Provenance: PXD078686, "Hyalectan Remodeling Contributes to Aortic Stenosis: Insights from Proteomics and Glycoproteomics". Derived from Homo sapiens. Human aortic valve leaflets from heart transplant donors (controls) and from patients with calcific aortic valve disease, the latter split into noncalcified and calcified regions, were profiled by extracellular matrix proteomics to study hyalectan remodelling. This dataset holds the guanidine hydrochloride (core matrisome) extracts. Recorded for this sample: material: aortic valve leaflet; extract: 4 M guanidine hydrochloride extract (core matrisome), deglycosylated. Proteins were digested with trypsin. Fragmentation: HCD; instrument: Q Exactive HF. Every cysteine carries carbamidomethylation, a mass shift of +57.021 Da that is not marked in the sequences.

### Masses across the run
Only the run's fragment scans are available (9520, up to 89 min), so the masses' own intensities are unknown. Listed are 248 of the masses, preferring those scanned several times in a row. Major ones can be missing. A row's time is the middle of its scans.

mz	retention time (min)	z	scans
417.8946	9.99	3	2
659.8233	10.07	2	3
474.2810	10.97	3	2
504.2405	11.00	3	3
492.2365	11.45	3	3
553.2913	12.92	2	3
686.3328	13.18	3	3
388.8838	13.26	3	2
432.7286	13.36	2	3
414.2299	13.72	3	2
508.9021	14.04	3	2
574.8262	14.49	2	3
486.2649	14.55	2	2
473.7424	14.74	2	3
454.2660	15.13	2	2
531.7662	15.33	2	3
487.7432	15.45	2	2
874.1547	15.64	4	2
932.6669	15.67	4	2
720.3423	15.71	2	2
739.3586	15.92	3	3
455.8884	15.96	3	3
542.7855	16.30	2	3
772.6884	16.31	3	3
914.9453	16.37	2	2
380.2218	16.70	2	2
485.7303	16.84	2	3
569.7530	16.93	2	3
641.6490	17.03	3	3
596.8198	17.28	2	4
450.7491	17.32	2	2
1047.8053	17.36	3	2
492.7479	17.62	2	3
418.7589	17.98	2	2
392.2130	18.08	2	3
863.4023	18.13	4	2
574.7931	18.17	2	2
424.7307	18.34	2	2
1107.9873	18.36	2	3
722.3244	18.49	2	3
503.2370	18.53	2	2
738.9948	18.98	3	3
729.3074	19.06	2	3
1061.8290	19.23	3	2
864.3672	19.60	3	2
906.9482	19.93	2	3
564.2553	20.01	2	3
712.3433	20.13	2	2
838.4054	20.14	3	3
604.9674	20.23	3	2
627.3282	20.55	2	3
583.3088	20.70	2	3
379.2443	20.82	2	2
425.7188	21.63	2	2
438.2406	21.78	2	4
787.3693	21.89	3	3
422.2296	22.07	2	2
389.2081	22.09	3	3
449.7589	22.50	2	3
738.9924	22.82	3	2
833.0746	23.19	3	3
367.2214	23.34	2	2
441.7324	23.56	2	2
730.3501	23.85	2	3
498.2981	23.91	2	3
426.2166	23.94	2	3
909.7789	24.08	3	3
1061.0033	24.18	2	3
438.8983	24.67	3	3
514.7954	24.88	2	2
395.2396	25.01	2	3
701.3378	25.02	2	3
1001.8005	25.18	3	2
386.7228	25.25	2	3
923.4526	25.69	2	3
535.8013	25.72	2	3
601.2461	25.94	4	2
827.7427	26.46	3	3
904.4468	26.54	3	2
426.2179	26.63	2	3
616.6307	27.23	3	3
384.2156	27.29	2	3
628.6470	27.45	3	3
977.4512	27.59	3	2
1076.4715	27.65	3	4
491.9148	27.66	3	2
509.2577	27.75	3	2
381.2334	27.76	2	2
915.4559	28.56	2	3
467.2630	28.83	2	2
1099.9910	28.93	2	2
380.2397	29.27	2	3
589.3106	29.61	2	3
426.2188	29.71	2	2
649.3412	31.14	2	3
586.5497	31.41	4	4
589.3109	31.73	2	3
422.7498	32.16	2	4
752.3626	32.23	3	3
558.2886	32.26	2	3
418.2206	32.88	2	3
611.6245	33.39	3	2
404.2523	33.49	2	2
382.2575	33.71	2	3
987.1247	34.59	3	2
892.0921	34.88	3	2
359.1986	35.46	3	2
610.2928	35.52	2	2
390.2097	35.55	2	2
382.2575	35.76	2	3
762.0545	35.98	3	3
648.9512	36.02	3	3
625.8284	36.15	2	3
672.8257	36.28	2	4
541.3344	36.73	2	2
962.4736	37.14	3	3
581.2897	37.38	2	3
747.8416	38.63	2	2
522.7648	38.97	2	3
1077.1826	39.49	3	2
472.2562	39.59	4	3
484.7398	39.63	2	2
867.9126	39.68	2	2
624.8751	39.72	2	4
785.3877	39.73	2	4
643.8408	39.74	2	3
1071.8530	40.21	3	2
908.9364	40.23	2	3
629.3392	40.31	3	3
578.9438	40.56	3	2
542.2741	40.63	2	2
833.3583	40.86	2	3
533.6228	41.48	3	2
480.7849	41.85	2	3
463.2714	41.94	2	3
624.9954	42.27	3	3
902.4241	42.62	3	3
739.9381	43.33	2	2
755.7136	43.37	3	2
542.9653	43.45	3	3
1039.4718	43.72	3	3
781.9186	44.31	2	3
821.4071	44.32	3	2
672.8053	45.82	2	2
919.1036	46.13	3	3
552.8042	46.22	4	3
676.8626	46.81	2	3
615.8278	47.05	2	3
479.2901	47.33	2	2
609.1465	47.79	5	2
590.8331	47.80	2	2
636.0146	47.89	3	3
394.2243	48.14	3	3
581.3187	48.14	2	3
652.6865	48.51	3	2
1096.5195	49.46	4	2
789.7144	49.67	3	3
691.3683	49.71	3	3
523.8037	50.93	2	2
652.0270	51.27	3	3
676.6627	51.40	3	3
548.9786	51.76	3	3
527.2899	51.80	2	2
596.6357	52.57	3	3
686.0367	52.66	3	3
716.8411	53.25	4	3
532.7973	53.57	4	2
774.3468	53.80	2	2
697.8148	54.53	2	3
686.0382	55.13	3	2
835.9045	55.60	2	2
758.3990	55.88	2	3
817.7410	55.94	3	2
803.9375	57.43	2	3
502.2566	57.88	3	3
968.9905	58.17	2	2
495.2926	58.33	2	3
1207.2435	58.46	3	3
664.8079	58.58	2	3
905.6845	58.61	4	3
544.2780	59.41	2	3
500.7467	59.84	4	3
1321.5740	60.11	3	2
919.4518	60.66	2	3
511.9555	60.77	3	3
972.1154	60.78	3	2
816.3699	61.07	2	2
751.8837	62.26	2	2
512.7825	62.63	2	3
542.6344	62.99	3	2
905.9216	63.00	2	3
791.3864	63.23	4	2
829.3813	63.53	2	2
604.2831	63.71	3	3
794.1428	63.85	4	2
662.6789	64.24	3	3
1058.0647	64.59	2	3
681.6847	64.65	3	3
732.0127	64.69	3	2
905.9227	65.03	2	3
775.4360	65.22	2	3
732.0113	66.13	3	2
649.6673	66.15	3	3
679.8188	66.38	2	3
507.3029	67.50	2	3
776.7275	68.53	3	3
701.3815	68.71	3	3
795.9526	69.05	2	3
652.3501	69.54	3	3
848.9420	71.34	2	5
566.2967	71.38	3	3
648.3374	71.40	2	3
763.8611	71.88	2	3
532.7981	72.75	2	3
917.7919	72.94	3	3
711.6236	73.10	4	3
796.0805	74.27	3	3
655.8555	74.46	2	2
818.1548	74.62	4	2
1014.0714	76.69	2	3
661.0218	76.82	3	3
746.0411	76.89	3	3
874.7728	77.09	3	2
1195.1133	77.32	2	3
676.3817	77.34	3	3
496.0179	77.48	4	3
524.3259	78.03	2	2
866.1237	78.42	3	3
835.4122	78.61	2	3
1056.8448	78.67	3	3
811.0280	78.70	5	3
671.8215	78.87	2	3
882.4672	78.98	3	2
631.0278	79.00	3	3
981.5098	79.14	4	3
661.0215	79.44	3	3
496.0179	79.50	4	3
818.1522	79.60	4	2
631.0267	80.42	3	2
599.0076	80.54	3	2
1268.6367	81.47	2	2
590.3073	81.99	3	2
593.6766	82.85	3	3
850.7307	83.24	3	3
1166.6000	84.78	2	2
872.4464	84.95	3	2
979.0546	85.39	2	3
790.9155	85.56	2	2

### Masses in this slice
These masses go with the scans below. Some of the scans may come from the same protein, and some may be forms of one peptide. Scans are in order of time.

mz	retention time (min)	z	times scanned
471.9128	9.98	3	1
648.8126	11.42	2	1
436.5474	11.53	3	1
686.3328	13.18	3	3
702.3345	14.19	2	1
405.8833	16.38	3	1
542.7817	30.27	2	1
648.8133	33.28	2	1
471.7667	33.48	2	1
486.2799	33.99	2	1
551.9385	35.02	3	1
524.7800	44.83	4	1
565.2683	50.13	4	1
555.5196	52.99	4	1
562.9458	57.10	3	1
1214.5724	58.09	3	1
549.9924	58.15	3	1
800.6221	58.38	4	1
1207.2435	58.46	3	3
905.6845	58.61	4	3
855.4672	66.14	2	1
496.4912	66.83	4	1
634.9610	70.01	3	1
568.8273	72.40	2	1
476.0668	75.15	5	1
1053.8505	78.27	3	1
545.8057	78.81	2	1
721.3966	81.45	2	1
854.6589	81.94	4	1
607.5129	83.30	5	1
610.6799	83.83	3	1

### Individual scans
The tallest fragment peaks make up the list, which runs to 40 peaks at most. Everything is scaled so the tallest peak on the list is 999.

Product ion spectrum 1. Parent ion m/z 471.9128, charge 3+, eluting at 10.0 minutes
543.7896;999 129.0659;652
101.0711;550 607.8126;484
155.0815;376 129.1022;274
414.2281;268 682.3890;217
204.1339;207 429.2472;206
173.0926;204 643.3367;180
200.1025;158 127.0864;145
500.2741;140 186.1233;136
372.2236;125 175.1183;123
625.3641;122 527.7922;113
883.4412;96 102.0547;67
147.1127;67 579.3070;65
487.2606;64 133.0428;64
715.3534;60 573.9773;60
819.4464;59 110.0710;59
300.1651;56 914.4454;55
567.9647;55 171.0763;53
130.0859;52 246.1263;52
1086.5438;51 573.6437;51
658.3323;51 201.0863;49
Assignment: QAGLRDAGYTPHK (very likely)
From: Putative monooxygenase p33MONOX (KIAA1191, Q96A73)
Fragment matches:
101.0711  a1+
110.0710  immonium H
129.1022  y1-H2O+
130.0859  y1-NH3+
147.1127  y1+
200.1025  b2+
579.3070  y10++
607.8126  y11++
643.3367  y12++
914.4454  b9-H2O+

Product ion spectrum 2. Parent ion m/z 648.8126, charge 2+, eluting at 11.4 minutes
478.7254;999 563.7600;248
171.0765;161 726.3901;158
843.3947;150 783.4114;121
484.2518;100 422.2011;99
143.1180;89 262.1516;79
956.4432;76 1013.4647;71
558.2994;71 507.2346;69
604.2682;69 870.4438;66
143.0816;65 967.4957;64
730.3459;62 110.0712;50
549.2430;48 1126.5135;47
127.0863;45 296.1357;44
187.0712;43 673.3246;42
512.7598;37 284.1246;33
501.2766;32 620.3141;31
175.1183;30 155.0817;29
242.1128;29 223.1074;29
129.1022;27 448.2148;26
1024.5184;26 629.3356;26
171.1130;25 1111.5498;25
Assignment: GLP(ox)GP(ox)P(ox)GPQGESR (very likely)
From: Collagen alpha-1(XII) chain (COL12A1, Q99715)
Fragment matches:
127.0863  int. GP-CO
143.0816  int. P(ox)G-CO
143.1180  a2+
155.0817  int. GP
171.0765  int. P(ox)G
171.1130  b2+
175.1183  y1+
187.0712  int. GE
262.1516  y2+
284.1246  int. P(ox)GP(ox)
422.2011  y8++
448.2148  y4+
478.7254  y9++
507.2346  y10++
563.7600  y11++
673.3246  y6+
730.3459  y7+
843.3947  y8+
956.4432  y9+
1013.4647  y10+
1126.5135  y11+

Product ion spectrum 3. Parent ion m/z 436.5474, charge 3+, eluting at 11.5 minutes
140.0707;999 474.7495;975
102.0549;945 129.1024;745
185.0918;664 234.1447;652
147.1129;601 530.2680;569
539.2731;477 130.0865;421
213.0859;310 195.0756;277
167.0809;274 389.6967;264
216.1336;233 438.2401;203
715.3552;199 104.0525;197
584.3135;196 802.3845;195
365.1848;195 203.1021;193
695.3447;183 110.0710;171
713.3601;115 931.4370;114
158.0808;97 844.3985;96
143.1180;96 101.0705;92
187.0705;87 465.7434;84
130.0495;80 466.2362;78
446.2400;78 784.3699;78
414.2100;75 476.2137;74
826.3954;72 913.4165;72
Assignment: ETEGLRQEMSK (near certain)
From: Apolipoprotein A-I (APOA1, P02647)
Fragment matches:
101.0705  immonium Q
102.0549  a1+
104.0525  immonium M
129.1024  y1-H2O+
130.0865  y1-NH3+
147.1129  y1+
187.0705  int. EG
203.1021  a2+
213.0859  b2-H2O+
216.1336  y2-H2O+
234.1447  y2+
365.1848  y3+
389.6967  y6++
414.2100  int. RQE
446.2400  y7++
465.7434  y8-H2O++
466.2362  y8-NH3++
474.7495  y8++
476.2137  y4-H2O+
530.2680  y9-H2O++
539.2731  y9++

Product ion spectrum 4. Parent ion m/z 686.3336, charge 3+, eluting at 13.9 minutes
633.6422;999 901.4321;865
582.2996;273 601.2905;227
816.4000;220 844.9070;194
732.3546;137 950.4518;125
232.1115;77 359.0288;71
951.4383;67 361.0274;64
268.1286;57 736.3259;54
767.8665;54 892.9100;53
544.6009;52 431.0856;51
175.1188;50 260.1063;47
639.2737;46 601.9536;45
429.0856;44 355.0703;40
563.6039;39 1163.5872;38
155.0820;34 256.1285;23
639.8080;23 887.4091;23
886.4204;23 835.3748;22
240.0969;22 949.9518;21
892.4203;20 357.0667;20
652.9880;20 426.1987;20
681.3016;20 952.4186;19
Assignment: unknown

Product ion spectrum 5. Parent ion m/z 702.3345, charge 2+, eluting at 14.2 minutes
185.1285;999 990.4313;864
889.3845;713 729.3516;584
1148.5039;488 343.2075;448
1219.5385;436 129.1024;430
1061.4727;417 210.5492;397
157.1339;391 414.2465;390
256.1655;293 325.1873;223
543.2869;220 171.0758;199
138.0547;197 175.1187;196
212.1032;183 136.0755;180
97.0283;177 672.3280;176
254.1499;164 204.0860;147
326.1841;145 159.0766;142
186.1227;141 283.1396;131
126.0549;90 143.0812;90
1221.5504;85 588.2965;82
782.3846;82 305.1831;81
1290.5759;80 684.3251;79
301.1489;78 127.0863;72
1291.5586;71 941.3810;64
Assignment: IAASATCGEEAPAR (near certain)
From: Laminin subunit alpha-5 (LAMA5, O15230)
Fragment matches:
143.0812  int. AA
157.1339  a2+
159.0766  int. AS
175.1187  y1+
185.1285  b2+
256.1655  b3+
301.1489  int. AASA
325.1873  b4-H2O+
326.1841  y3-NH3+
343.2075  y3+
414.2465  y4+
543.2869  y5+
672.3280  y6+
729.3516  y7+
889.3845  y8+
990.4313  b10+
1148.5039  y11+
1219.5385  y12+
1290.5759  y13+

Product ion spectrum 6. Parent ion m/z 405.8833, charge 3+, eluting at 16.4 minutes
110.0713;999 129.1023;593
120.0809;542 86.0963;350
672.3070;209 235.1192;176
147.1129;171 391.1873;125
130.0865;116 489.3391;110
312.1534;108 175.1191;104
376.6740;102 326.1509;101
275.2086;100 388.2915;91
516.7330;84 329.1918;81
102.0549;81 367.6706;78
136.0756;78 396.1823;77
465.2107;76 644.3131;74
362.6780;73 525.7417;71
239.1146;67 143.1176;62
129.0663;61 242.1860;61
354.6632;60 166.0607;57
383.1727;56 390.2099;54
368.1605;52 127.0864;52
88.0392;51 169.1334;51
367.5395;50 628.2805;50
Assignment: DPHTEFTLKK (very likely)
From: Collagen alpha-1(XII) chain (COL12A1, Q99715)
Fragment matches:
86.0963  immonium L/I
88.0392  a1+
102.0549  immonium E
110.0713  immonium H
120.0809  immonium F
129.1023  y1-H2O+
130.0865  y1-NH3+
147.1129  y1+
235.1192  int. PH
239.1146  int. HT
242.1860  int. LK
275.2086  y2+
367.5395  y9+++
388.2915  y3+
465.2107  int. PHTE
489.3391  y4+

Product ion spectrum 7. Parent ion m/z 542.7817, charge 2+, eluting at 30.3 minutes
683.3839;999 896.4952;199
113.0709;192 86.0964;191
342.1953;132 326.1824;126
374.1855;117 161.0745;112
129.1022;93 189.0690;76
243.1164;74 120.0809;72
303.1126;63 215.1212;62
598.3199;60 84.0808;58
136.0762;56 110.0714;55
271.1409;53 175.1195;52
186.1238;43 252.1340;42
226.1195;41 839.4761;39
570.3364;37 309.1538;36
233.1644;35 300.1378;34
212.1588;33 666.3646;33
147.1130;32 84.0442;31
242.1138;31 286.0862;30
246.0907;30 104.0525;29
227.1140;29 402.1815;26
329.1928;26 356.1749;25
Assignment: GMGGVP(ox)GALGPR (very likely)
From: Collagen alpha-1(VIII) chain (COL8A1, P27658)
Fragment matches:
86.0964  immonium L/I
104.0525  immonium M
161.0745  a2+
175.1195  y1+
189.0690  b2+
242.1138  int. P(ox)GA
246.0907  b3+
303.1126  b4+
329.1928  y3+
342.1953  y7++
374.1855  a5+
402.1815  b5+
570.3364  y6+
683.3839  y7+
839.4761  y9+
896.4952  y10+

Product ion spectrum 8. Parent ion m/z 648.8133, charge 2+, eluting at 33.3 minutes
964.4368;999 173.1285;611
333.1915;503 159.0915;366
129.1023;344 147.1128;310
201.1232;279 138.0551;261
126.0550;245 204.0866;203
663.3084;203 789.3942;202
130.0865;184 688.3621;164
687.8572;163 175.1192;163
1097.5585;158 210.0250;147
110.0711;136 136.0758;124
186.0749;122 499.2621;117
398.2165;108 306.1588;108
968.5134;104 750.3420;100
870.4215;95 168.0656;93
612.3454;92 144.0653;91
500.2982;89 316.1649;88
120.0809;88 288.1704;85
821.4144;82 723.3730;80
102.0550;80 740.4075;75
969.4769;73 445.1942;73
Assignment: YRVEDSVDWK (very likely)
From: Cytokine receptor-like factor 1 (CRLF1, O75462)
Fragment matches:
102.0550  immonium E
129.1023  y1-H2O+
130.0865  y1-NH3+
136.0758  immonium Y
147.1128  y1+
159.0915  immonium W
316.1649  y2-NH3+
333.1915  y2+
663.3084  b5+
750.3420  b6+
964.4368  b8+

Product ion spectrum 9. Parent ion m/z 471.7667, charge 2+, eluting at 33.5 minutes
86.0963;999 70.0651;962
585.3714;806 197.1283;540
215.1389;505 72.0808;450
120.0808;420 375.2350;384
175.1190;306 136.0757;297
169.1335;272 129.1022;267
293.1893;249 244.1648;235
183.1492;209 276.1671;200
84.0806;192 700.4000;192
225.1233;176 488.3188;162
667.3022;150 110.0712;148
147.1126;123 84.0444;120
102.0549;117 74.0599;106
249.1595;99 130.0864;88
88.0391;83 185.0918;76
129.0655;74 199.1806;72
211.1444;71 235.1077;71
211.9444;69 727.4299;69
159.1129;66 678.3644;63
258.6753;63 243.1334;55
Assignment: EIDPIVTR (near certain)
From: Laminin subunit alpha-2 (LAMA2, P24043) (or a close relative)
Fragment matches:
70.0651  immonium P
72.0808  immonium V
74.0599  immonium T
84.0444  immonium E-H2O
86.0963  immonium L/I
88.0391  immonium D
102.0549  a1+
175.1190  y1+
183.1492  int. PI-CO
211.1444  int. PI
215.1389  a2+
225.1233  b2-H2O+
243.1334  b2+
276.1671  y2+
293.1893  y5++
375.2350  y3+
488.3188  y4+
585.3714  y5+
700.4000  y6+

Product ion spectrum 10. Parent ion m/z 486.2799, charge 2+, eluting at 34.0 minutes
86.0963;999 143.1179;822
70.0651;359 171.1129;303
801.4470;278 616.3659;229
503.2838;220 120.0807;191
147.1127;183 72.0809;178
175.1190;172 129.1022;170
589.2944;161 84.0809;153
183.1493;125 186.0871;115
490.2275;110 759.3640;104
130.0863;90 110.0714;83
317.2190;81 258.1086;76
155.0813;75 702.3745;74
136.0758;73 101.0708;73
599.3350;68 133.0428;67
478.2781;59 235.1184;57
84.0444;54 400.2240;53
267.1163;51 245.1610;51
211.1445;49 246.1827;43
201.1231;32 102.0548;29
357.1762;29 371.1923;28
Assignment: GLGQLGEAVK (near certain)
From: Soluble scavenger receptor cysteine-rich domain-containing protein SSC5D (SSC5D, A1L4H1)
Fragment matches:
72.0809  immonium V
84.0444  immonium E-H2O
84.0809  immonium K-NH3
86.0963  immonium L/I
101.0708  immonium Q
102.0548  immonium E
129.1022  y1-H2O+
130.0863  y1-NH3+
143.1179  a2+
147.1127  y1+
171.1129  b2+
186.0871  int. GQ
246.1827  y2+
258.1086  int. GEA
317.2190  y3+
357.1762  int. GEAV
371.1923  int. LGEA
503.2838  y5+
599.3350  y6-NH3+
616.3659  y6+
801.4470  y8+

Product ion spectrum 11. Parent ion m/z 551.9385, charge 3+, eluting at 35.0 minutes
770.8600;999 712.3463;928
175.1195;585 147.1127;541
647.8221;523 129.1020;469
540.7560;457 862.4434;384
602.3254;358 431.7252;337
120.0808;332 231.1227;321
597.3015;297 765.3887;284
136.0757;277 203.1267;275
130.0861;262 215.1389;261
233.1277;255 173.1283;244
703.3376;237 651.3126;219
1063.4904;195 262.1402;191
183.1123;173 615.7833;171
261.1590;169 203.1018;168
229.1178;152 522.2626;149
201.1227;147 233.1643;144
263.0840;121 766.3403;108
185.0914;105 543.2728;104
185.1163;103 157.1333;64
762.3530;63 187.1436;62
Assignment: LN(deam)ETLGTRDEAFER selected as M+2 (very likely)
From: Laminin subunit alpha-2 (LAMA2, P24043)
Fragment matches:
120.0808  immonium F
175.1195  y1+
201.1227  a2+
229.1178  b2+
522.2626  y4+
540.7560  y9++
597.3015  y10++
647.8221  y11++
651.3126  y5+
703.3376  y12-H2O++
712.3463  y12++
766.3403  y6+
1063.4904  y9-NH3+

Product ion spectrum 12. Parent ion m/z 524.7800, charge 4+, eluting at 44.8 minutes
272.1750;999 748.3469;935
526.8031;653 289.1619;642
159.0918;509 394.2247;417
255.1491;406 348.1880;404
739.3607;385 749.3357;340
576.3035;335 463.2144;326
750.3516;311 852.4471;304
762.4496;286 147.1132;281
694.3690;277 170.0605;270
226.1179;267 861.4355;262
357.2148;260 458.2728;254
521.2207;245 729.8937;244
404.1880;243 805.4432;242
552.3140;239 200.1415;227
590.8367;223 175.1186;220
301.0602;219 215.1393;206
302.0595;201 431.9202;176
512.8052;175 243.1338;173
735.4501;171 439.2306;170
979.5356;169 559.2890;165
Assignment: M(ox)PPRVPTAIHQLYLDSNK (very likely)
From: Prolargin (PRELP, P51888)
Fragment matches:
147.1132  y1+
348.1880  y3+
463.2144  y4+
559.2890  y9++
576.3035  y5+
694.3690  b6+
739.3607  y6+
852.4471  y7+
979.5356  b9+

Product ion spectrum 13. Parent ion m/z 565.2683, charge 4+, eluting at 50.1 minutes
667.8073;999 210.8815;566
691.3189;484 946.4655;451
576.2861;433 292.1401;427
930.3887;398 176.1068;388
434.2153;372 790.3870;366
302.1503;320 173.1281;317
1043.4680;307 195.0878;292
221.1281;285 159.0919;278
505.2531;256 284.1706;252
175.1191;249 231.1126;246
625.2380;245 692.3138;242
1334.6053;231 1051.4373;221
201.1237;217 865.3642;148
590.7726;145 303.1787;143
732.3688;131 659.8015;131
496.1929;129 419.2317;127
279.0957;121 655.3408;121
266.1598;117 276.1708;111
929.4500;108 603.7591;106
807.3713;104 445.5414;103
Assignment: FTAVYDAGVPGHLCDGQWHK (very likely)
From: Laminin subunit alpha-2 (LAMA2, P24043)
Fragment matches:
159.0919  immonium W
221.1281  a2+
231.1126  b2-H2O+
266.1598  y2-H2O+
284.1706  y2+
292.1401  int. PGH
302.1503  b3-H2O+
419.2317  b4+
445.5414  y11+++
590.7726  y9++
655.3408  y5+
667.8073  y11++
807.3713  b8-H2O+
930.3887  y7+
1043.4680  y8+
1334.6053  y11+

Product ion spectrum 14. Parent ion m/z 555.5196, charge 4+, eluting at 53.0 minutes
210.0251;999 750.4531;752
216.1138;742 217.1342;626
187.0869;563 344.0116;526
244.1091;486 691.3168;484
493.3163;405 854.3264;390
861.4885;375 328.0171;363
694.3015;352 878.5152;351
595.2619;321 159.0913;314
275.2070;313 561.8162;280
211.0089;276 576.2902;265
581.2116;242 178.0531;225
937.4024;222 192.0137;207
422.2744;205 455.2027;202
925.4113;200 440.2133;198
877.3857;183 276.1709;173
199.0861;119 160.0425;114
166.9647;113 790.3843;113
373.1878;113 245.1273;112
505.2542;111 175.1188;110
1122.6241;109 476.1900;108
Assignment: GWGPHCEICPFQGTVAFKK (very likely)
From: Fibrillin-1 (FBN1, P35555)
Fragment matches:
159.0913  immonium W
216.1138  a2+
244.1091  b2+
275.2070  y2+
373.1878  int. PFQ
422.2744  y3+
493.3163  y4+
561.8162  y10++
750.4531  y7+
861.4885  y8-NH3+
878.5152  y8+
937.4024  b8+
1122.6241  y10+

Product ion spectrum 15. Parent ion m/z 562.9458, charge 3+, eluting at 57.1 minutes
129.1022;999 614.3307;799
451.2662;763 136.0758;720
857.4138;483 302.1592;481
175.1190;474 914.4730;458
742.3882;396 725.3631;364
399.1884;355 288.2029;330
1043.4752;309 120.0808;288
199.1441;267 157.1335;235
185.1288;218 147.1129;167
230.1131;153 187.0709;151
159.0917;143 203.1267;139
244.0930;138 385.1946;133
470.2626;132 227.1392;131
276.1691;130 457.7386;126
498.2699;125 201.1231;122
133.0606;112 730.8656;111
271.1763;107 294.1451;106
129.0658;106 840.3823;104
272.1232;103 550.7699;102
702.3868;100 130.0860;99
Assignment: KSNQERSNECLPPK (very likely)
From: Ataxin-1 (ATXN1, P54253)
Fragment matches:
129.1022  y1-H2O+
130.0860  y1-NH3+
147.1129  y1+
227.1392  y2-NH3+
294.1451  b5++
550.7699  y9++
614.3307  y5+
725.3631  b6-H2O+
840.3823  y7-NH3+
857.4138  y7+

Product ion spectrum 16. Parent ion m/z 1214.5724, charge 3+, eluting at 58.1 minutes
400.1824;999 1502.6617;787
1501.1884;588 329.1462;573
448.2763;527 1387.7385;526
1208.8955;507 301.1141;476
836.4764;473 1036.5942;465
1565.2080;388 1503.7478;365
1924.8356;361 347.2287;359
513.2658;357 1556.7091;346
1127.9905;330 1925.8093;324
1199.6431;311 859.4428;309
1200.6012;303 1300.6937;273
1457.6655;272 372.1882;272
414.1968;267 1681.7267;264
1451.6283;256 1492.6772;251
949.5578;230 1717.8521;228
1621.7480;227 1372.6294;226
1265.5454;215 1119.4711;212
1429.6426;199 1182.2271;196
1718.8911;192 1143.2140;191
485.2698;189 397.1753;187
Assignment: VDNALQSGNSQESVTEQDSKDSTYSLSSTLTLSK and a sodium ion in place of a proton (+21.982 Da), position not fixed by the fragments (toss-up)
From: Immunoglobulin kappa light chain (P0DOX7) (or a close relative), if the peptide is right
Fragment matches:
301.1141  int. DNA
329.1462  b3+
347.2287  y3+
372.1882  a4+
400.1824  b4+
414.1968  int. DNAL
448.2763  y4+
485.2698  a5+
513.2658  b5+
836.4764  y8+
859.4428  y16++
949.5578  y9+
1036.5942  y10+
1119.4711  b21-NH3++
1127.9905  b21++
1199.6431  y11+
1208.8955  prec-NH3+++
1300.6937  y12+
1387.7385  y13+
1429.6426  b14+
1457.6655  y27++
1492.6772  y28-NH3++
1501.1884  y28++
1556.7091  y29-NH3++
1565.2080  y29++
1621.7480  y30++
1681.7267  b16+
1717.8521  y16+
1924.8356  b18+

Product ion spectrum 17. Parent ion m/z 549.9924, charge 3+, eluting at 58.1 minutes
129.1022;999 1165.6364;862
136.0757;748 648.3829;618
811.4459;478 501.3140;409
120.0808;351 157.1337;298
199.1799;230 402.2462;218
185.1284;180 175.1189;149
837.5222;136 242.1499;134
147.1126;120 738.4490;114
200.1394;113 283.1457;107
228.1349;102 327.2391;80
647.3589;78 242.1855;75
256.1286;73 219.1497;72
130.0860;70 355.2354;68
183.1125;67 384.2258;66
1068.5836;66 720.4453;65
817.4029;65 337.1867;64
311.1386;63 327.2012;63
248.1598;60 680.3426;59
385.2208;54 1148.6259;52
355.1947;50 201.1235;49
Assignment: LAGLKPGTVYFVQVR (near certain)
From: Cytokine receptor-like factor 1 (CRLF1, O75462)
Fragment matches:
120.0808  immonium F
136.0757  immonium Y
157.1337  a2+
175.1189  y1+
183.1125  int. TV-H2O
185.1284  b2+
200.1394  int. VQ-CO
201.1235  int. TV
228.1349  int. VQ
242.1499  b3+
242.1855  int. LK
256.1286  int. PGT
283.1457  int. YF-CO
311.1386  int. YF
327.2012  int. VQV
327.2391  a4+
355.1947  int. PGTV
355.2354  b4+
384.2258  int. KPGT
385.2208  y3-NH3+
402.2462  y3+
501.3140  y4+
648.3829  y5+
720.4453  b8-H2O+
738.4490  b8+
811.4459  y6+
837.5222  b9+
1068.5836  y9+
1165.6364  y10+

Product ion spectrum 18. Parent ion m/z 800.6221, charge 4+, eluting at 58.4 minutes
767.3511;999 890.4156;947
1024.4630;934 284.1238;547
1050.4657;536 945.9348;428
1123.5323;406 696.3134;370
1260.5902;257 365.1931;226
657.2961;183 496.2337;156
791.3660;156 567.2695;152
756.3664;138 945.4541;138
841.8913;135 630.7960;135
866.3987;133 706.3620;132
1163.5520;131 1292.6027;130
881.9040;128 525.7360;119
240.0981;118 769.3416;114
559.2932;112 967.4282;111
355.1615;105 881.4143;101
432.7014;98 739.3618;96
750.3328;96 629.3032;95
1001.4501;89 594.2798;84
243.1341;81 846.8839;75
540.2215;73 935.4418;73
Assignment: NLHMAEAPADLEQPTSSFHVGTCFANAQR (near certain)
From: Laminin subunit alpha-2 (LAMA2, P24043)
Fragment matches:
243.1341  int. LE
284.1238  int. PAD
355.1615  int. EQP
365.1931  b3+
432.7014  b8++
496.2337  b4+
525.7360  b10++
559.2932  y5+
567.2695  b5+
630.7960  y11++
657.2961  int. PTSSFH
696.3134  b6+
706.3620  y6+
767.3511  b7+
791.3660  y14++
841.8913  y15++
866.3987  y7+
881.4143  y16-H2O++
881.9040  y16-NH3++
890.4156  y16++
935.4418  b9+
945.9348  y17-NH3++
1024.4630  y9+
1050.4657  b10+
1123.5323  y10+
1163.5520  b11+
1260.5902  y11+
1292.6027  b12+

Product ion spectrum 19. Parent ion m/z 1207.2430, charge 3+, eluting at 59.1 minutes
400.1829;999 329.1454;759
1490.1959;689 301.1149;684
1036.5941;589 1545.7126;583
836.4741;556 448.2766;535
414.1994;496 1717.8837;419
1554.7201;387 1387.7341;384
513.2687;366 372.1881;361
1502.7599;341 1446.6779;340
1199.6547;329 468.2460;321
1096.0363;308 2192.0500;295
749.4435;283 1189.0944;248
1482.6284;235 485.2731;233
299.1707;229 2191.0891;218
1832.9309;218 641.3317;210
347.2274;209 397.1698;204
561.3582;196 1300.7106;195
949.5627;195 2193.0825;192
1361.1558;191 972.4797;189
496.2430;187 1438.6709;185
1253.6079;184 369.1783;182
Assignment: VDNALQSGNSQESVTEQDSKDSTYSLSSTLTLSK (near certain)
From: Immunoglobulin kappa light chain (P0DOX7) (or a close relative)
Fragment matches:
299.1707  int. NAL
301.1149  int. DNA
329.1454  b3+
347.2274  y3+
372.1881  a4+
400.1829  b4+
414.1994  int. DNAL
448.2766  y4+
485.2731  a5+
496.2430  b5-NH3+
513.2687  b5+
561.3582  y5+
641.3317  b6+
749.4435  y7+
836.4741  y8+
949.5627  y9+
972.4797  y18-NH3++
1036.5941  y10+
1096.0363  y20++
1189.0944  y22++
1199.6547  y11+
1253.6079  y23++
1300.7106  y12+
1361.1558  y25++
1387.7341  y13+
1446.6779  y27++
1490.1959  y28++
1502.7599  y14+
1545.7126  y29-NH3++
1717.8837  y16+
1832.9309  y17+
2191.0891  y20+

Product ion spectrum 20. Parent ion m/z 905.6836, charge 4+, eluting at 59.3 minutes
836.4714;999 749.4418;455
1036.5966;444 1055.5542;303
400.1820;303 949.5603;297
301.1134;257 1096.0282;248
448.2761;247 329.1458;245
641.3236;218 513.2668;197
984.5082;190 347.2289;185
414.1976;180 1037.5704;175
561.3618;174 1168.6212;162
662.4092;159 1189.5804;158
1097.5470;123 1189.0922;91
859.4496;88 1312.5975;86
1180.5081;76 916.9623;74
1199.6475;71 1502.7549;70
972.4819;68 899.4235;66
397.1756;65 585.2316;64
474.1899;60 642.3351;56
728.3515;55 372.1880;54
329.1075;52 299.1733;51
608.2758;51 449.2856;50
Same neutral mass as scan 19, at another charge and at about the same time. Recurring here: that scan's y7+, y8+, y9+, y10+, y11+, y14+, y20++ and y22++.
Assignment: VDNALQSGNSQESVTEQDSKDSTYSLSSTLTLSK (near certain)
From: Immunoglobulin kappa light chain (P0DOX7) (or a close relative)
Fragment matches:
299.1733  int. NAL
301.1134  int. DNA
329.1458  b3+
347.2289  y3+
372.1880  a4+
400.1820  b4+
414.1976  int. DNAL
448.2761  y4+
513.2668  b5+
561.3618  y5+
641.3236  b6+
642.3351  y12-NH3++
662.4092  y6+
728.3515  b7+
749.4418  y7+
836.4714  y8+
859.4496  y16++
899.4235  b9+
916.9623  y17++
949.5603  y9+
972.4819  y18-NH3++
1036.5966  y10+
1096.0282  y20++
1189.0922  y22++
1199.6475  y11+
1502.7549  y14+

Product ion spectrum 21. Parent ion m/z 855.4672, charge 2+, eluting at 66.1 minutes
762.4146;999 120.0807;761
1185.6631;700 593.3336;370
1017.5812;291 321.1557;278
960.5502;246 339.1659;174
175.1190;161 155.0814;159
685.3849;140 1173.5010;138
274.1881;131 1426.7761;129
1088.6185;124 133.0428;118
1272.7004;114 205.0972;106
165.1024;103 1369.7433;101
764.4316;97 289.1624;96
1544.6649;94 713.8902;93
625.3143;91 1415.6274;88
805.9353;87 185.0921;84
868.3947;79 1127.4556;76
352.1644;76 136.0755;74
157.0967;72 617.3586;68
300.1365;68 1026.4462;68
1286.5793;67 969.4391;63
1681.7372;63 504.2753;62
Assignment: VSPGPSPAGPVFLTEVR (near certain)
From: Laminin subunit gamma-3 (LAMC3, Q9Y6N6)
Fragment matches:
120.0807  immonium F
155.0814  int. PG
157.0967  int. SP-CO
175.1190  y1+
185.0921  int. SP
274.1881  y2+
339.1659  int. SPGP
504.2753  y4+
593.3336  y11++
617.3586  y5+
685.3849  y13++
713.8902  y14++
762.4146  y15++
764.4316  y6+
805.9353  y16++
960.5502  y8+
1017.5812  y9+
1088.6185  y10+
1185.6631  y11+
1272.7004  y12+
1369.7433  y13+
1426.7761  y14+

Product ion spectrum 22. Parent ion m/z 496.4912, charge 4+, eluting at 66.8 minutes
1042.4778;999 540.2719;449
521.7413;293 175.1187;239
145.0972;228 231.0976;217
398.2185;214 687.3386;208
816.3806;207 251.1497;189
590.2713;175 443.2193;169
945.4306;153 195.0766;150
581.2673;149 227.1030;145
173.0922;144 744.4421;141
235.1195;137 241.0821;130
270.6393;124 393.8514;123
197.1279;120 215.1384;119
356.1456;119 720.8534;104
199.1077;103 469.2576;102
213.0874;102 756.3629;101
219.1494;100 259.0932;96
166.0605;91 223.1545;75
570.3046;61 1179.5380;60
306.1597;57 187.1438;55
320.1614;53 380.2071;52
Assignment: EELTAFLHPEEFPHMR (near certain)
From: Reticulocalbin-3 (RCN3, Q96D15)
Fragment matches:
145.0972  int. TA-CO
173.0922  int. TA
175.1187  y1+
187.1438  int. LT-CO
197.1279  int. LT-H2O
199.1077  int. PE-CO
215.1384  int. LT
223.1545  int. LH-CO
227.1030  int. PE
231.0976  a2+
235.1195  int. HP
241.0821  b2-H2O+
251.1497  int. LH
259.0932  b2+
270.6393  y4++
306.1597  y2+
320.1614  int. TAF
356.1456  int. PEE
393.8514  y9+++
398.2185  int. FLH
443.2193  y3+
469.2576  int. AFLH
521.7413  y8++
540.2719  y4+
581.2673  y9-H2O++
590.2713  y9++
687.3386  y5+
816.3806  y6+
945.4306  y7+
1042.4778  y8+
1179.5380  y9+

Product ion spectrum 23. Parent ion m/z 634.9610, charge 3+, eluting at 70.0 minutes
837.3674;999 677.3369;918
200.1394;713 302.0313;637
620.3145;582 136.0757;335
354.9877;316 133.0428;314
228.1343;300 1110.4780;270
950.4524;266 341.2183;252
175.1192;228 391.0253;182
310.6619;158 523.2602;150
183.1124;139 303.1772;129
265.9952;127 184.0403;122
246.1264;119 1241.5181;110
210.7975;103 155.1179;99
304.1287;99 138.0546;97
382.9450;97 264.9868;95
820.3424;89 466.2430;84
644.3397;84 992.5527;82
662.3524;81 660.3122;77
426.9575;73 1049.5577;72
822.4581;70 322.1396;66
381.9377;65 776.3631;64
Assignment: NLIGTYMCICGPGYQR (near certain)
From: Fibrillin-1 (FBN1, P35555)
Fragment matches:
133.0428  immonium C(cam)
136.0757  immonium Y
175.1192  y1+
200.1394  a2+
228.1343  b2+
303.1772  y2+
304.1287  int. GTY-H2O
310.6619  y5++
322.1396  int. GTY
341.2183  b3+
466.2430  y3+
523.2602  y4+
620.3145  y5+
644.3397  b6-H2O+
660.3122  y6-NH3+
662.3524  b6+
677.3369  y6+
776.3631  b7-NH3+
820.3424  y7-NH3+
837.3674  y7+
950.4524  y8+
1110.4780  y9+
1241.5181  y10+

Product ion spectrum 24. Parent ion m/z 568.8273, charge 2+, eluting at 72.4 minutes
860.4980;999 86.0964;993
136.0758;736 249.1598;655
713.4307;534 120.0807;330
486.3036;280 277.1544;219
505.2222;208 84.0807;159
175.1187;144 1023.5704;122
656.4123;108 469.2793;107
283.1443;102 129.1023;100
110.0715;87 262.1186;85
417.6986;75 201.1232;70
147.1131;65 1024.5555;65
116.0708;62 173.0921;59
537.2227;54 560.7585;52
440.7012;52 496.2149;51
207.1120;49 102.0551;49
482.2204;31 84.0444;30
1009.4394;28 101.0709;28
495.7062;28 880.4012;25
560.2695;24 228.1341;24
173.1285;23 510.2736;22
Assignment: IYFGGLPTLR (near certain)
From: Laminin subunit alpha-2 (LAMA2, P24043)
Fragment matches:
86.0964  immonium L/I
120.0807  immonium F
136.0758  immonium Y
175.1187  y1+
228.1341  int. GGL
249.1598  a2+
262.1186  int. FGG
277.1544  b2+
469.2793  y4-NH3+
486.3036  y4+
656.4123  y6+
713.4307  y7+
860.4980  y8+
1023.5704  y9+

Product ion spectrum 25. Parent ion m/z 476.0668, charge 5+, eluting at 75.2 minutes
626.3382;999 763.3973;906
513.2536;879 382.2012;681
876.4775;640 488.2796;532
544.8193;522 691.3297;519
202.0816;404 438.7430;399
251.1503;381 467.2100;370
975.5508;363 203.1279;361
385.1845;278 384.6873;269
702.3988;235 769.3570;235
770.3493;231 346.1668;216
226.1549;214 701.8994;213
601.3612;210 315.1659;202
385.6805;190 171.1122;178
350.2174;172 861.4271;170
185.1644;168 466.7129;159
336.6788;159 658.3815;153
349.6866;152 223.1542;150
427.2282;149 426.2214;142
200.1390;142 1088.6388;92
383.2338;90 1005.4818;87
Assignment: GLPKN(deam)SFNISNLLVLHLSHNR selected as M+2 (toss-up); else GLPKNSFN(deam)ISNLLVLHLSHNR selected as M+2 (toss-up)
From: Prolargin (PRELP, P51888)
Fragment matches (top candidate):
171.1122  b2+
202.0816  int. SN
223.1542  int. LH-CO
226.1549  int. PK
251.1503  int. LH
315.1659  int. NIS
350.2174  int. VLH
382.2012  y6++
426.2214  y3+
438.7430  y7++
488.2796  y8++
513.2536  y4+
544.8193  y9++
601.3612  y10++
626.3382  y5+
658.3815  y11++
701.8994  y12++
702.3988  y12++ iso1
763.3973  y6+
876.4775  y7+
975.5508  y8+
1088.6388  y9+

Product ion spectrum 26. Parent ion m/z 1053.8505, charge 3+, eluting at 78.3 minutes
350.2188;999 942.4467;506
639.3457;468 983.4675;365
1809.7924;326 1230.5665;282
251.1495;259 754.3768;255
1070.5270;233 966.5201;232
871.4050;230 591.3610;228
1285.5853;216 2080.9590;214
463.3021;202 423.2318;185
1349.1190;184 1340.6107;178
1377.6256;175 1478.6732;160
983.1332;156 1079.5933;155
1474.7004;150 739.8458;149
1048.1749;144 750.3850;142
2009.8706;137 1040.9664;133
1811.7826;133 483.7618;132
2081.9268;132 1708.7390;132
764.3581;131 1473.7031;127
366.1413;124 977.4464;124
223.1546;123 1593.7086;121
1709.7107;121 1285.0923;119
Assignment: VIHLQFNNIASITDDTFCKAN(deam)DTSYIR selected as M+2 (likely); else VIHLQFNNIASITDDTFCKANDTSYIR selected as M+3 (long shot)
Deamidation and a 13C precursor both add about 1 Da.
From: Mimecan (OGN, P20774)
Fragment matches (top candidate):
350.2188  b3+
463.3021  b4+
483.7618  b8++
591.3610  b5+
639.3457  y5+
754.3768  y6+
966.5201  b8+
1079.5933  b9+

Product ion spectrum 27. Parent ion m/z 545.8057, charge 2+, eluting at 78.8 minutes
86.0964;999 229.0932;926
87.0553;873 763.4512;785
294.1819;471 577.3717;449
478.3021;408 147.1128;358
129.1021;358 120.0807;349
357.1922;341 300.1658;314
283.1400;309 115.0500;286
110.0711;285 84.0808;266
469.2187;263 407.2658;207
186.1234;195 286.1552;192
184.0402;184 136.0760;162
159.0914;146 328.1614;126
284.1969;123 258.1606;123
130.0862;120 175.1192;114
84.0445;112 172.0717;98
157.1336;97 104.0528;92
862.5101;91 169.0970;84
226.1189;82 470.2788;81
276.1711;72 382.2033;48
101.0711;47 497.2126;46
Assignment: GGNVWVALFK (near certain)
From: Collagen alpha-1(VIII) chain (COL8A1, P27658)
Fragment matches:
84.0808  immonium K-NH3
86.0964  immonium L/I
87.0553  a2+
115.0500  b2+
120.0807  immonium F
129.1021  y1-H2O+
130.0862  y1-NH3+
147.1128  y1+
159.0914  immonium W
172.0717  int. GN
229.0932  b3+
258.1606  int. VW-CO
276.1711  y2-H2O+
284.1969  int. VAL
286.1552  int. VW
294.1819  y2+
300.1658  a4+
328.1614  b4+
357.1922  int. WVA
407.2658  y3+
470.2788  int. WVAL
478.3021  y4+
497.2126  b5-NH3+
577.3717  y5+
763.4512  y6+

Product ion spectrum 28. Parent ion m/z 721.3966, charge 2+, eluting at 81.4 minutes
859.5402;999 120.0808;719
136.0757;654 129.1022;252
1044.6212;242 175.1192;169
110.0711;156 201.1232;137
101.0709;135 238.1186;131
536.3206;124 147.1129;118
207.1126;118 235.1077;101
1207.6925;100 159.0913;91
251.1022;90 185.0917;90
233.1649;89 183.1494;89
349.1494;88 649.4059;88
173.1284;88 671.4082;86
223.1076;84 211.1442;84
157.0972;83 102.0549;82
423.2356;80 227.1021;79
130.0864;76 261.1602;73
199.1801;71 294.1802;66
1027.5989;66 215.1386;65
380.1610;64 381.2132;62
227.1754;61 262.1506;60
Assignment: FSYGQPLILTFR (near certain)
From: Laminin subunit gamma-3 (LAMC3, Q9Y6N6)
Fragment matches:
101.0709  immonium Q
120.0808  immonium F
136.0757  immonium Y
175.1192  y1+
183.1494  int. PL-CO
199.1801  int. LI-CO
207.1126  a2+
211.1442  int. PL
215.1386  int. LT
223.1076  int. SY-CO
227.1754  int. LI
235.1077  b2+
251.1022  int. SY
349.1494  int. YGQ
380.1610  b3-H2O+
423.2356  y3+
536.3206  y4+
649.4059  y5+
859.5402  y7+
1027.5989  y9-NH3+
1044.6212  y9+
1207.6925  y10+

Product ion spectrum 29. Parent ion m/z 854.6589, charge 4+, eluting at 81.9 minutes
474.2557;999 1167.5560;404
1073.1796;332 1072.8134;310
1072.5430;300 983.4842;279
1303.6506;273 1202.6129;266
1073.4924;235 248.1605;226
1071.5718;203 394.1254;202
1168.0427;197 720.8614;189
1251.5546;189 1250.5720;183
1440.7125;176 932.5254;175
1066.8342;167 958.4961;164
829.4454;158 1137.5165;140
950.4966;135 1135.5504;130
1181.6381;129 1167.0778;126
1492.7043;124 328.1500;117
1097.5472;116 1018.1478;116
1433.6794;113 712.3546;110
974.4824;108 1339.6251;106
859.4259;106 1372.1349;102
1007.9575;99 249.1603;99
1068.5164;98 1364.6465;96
Assignment: SLYDDVDTGEKNLPEDAIHTMIENLQPETK (very likely)
From: Collagen alpha-1(XII) chain (COL12A1, Q99715)
Fragment matches:
248.1605  y2+
328.1500  int. PET
394.1254  int. YDD
474.2557  y4+
712.3546  y12-NH3++
720.8614  y12++
829.4454  y7+
958.4961  y8+
974.4824  y17-H2O++
983.4842  y17++
1018.1478  y27+++
1071.5718  y9+
1202.6129  y10+
1303.6506  y11+
1440.7125  y12+

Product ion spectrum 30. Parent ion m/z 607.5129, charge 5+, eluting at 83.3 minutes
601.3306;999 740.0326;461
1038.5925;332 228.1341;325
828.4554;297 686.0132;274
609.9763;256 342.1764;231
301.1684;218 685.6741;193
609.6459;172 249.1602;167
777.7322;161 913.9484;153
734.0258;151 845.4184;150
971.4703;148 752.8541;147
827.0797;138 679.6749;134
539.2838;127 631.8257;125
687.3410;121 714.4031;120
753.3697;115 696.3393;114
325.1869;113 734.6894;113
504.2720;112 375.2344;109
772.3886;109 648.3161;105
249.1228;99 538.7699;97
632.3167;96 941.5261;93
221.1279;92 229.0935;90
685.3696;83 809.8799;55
Assignment: LNNLTFLYLDHNALESVPLNLPESLR, carrying a calcium ion in place of two protons (+37.947 Da) at an undetermined site (very likely)
From: Mimecan (OGN, P20774)
Fragment matches:
221.1279  int. TF-CO
228.1341  b2+
229.0935  int. NN
249.1228  int. TF
301.1684  y5++
325.1869  int. PLN
342.1764  b3+
375.2344  y3+
504.2720  y4+
539.2838  b5-NH3+
601.3306  y5+
609.6459  y16+++
609.9763  y16+++ iso1
685.3696  b6-H2O+
685.6741  y18+++
686.0132  y18+++ iso1
687.3410  y12-H2O++
696.3393  y12++
714.4031  y6+
740.0326  y19+++
777.7322  y20+++
828.4554  y7+
845.4184  y15++
913.9484  y16++
941.5261  y8+
971.4703  y17++
1038.5925  y9+

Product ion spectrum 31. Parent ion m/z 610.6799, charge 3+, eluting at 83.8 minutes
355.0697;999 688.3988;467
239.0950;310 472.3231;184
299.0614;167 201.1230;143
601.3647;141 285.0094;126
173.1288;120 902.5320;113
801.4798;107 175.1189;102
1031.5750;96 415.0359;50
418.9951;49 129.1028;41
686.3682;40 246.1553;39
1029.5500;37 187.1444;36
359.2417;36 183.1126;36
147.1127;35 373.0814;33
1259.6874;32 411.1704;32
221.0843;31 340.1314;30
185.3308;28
Assignment: ISLEKDIETLSELLAR (near certain)
From: Laminin subunit gamma-3 (LAMC3, Q9Y6N6)
Fragment matches:
173.1288  a2+
175.1189  y1+
183.1126  b2-H2O+
201.1230  b2+
246.1553  y2+
359.2417  y3+
472.3231  y4+
601.3647  y5+
686.3682  b6+
688.3988  y6+
801.4798  y7+
902.5320  y8+
1029.5500  b9+
1031.5750  y9+
1259.6874  y11+

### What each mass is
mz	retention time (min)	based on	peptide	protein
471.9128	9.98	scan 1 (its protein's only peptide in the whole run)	QAGLRDAGYTPHK	KIAA1191 (rests on one peptide)
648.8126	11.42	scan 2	GLP(ox)GP(ox)P(ox)GPQGESR	COL12A1
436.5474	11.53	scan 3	ETEGLRQEMSK	APOA1
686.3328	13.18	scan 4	unlabelled	-
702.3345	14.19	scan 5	IAASATCGEEAPAR	LAMA5
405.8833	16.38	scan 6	DPHTEFTLKK	COL12A1
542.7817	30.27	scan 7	GMGGVP(ox)GALGPR	COL8A1
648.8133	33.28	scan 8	YRVEDSVDWK	CRLF1
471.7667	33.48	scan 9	EIDPIVTR	LAMA2 (or a close relative)
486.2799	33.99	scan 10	GLGQLGEAVK	SSC5D
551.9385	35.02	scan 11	LN(deam)ETLGTRDEAFER selected as M+2	LAMA2
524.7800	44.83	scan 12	M(ox)PPRVPTAIHQLYLDSNK	PRELP
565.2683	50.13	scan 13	FTAVYDAGVPGHLCDGQWHK	LAMA2
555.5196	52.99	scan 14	GWGPHCEICPFQGTVAFKK	FBN1
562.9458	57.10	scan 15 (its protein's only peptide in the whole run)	KSNQERSNECLPPK	ATXN1 (rests on one peptide)
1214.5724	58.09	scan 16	VDNALQSGNSQESVTEQDSKDSTYSLSSTLTLSK with a sodium ion in place of a proton (+21.982 Da) (unlocalised) (only a guess)	Immunoglobulin kappa light chain (P0DOX7) (or a close relative), if the peptide is right
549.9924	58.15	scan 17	LAGLKPGTVYFVQVR	CRLF1
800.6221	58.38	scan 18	NLHMAEAPADLEQPTSSFHVGTCFANAQR	LAMA2
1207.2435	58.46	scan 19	VDNALQSGNSQESVTEQDSKDSTYSLSSTLTLSK	Immunoglobulin kappa light chain (P0DOX7) (or a close relative)
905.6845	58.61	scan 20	VDNALQSGNSQESVTEQDSKDSTYSLSSTLTLSK	Immunoglobulin kappa light chain (P0DOX7) (or a close relative)
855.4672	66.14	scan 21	VSPGPSPAGPVFLTEVR	LAMC3
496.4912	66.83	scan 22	EELTAFLHPEEFPHMR	RCN3
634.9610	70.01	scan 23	NLIGTYMCICGPGYQR	FBN1
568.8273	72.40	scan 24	IYFGGLPTLR	LAMA2
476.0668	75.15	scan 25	GLPKN(deam)SFNISNLLVLHLSHNR selected as M+2 (uncertain)	PRELP
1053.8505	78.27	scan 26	VIHLQFNNIASITDDTFCKAN(deam)DTSYIR selected as M+2 (uncertain)	OGN
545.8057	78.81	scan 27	GGNVWVALFK	COL8A1
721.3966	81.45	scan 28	FSYGQPLILTFR	LAMC3
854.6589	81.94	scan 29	SLYDDVDTGEKNLPEDAIHTMIENLQPETK	COL12A1
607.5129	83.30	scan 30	LNNLTFLYLDHNALESVPLNLPESLR and a calcium ion in place of two protons (+37.947 Da), position not fixed by the fragments	OGN
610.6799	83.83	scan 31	ISLEKDIETLSELLAR	LAMC3

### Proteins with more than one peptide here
- Scans 2, 6 and 29: 3 peptides of Collagen alpha-1(XII) chain (COL12A1, Q99715). These scans cover residues 487-496, 941-970 and 2998-3010 of its 3063 residues.
- Scans 7 and 27: 2 peptides of Collagen alpha-1(VIII) chain (COL8A1, P27658). These scans cover residues 363-374 and 671-680 of its 744 residues.
- Scans 8 and 17: 2 peptides of Cytokine receptor-like factor 1 (CRLF1, O75462). These scans cover residues 276-285 and 298-312 of its 422 residues.
- Scans 9, 11, 13, 18 and 24: 5 peptides of Laminin subunit alpha-2 (LAMA2, P24043). These scans cover residues 265-272, 1699-1712, 2468-2477, 2912-2940 and 3008-3027 of its 3122 residues. 1 of the peptides could also come from a close relative.
- Scans 12 and 25: 2 peptides of Prolargin (PRELP, P51888). These scans cover residues 236-253 and 282-302 of its 382 residues.
- Scans 14 and 23: 2 peptides of Fibrillin-1 (FBN1, P35555). These scans cover residues 2267-2282 and 2370-2388 of its 2871 residues.
- Scans 21, 28 and 31: 3 peptides of Laminin subunit gamma-3 (LAMC3, Q9Y6N6). These scans cover residues 552-563, 639-655 and 1476-1491 of its 1575 residues.
- Scans 26 and 30: 2 peptides of Mimecan (OGN, P20774). These scans cover residues 212-264 of its 298 residues.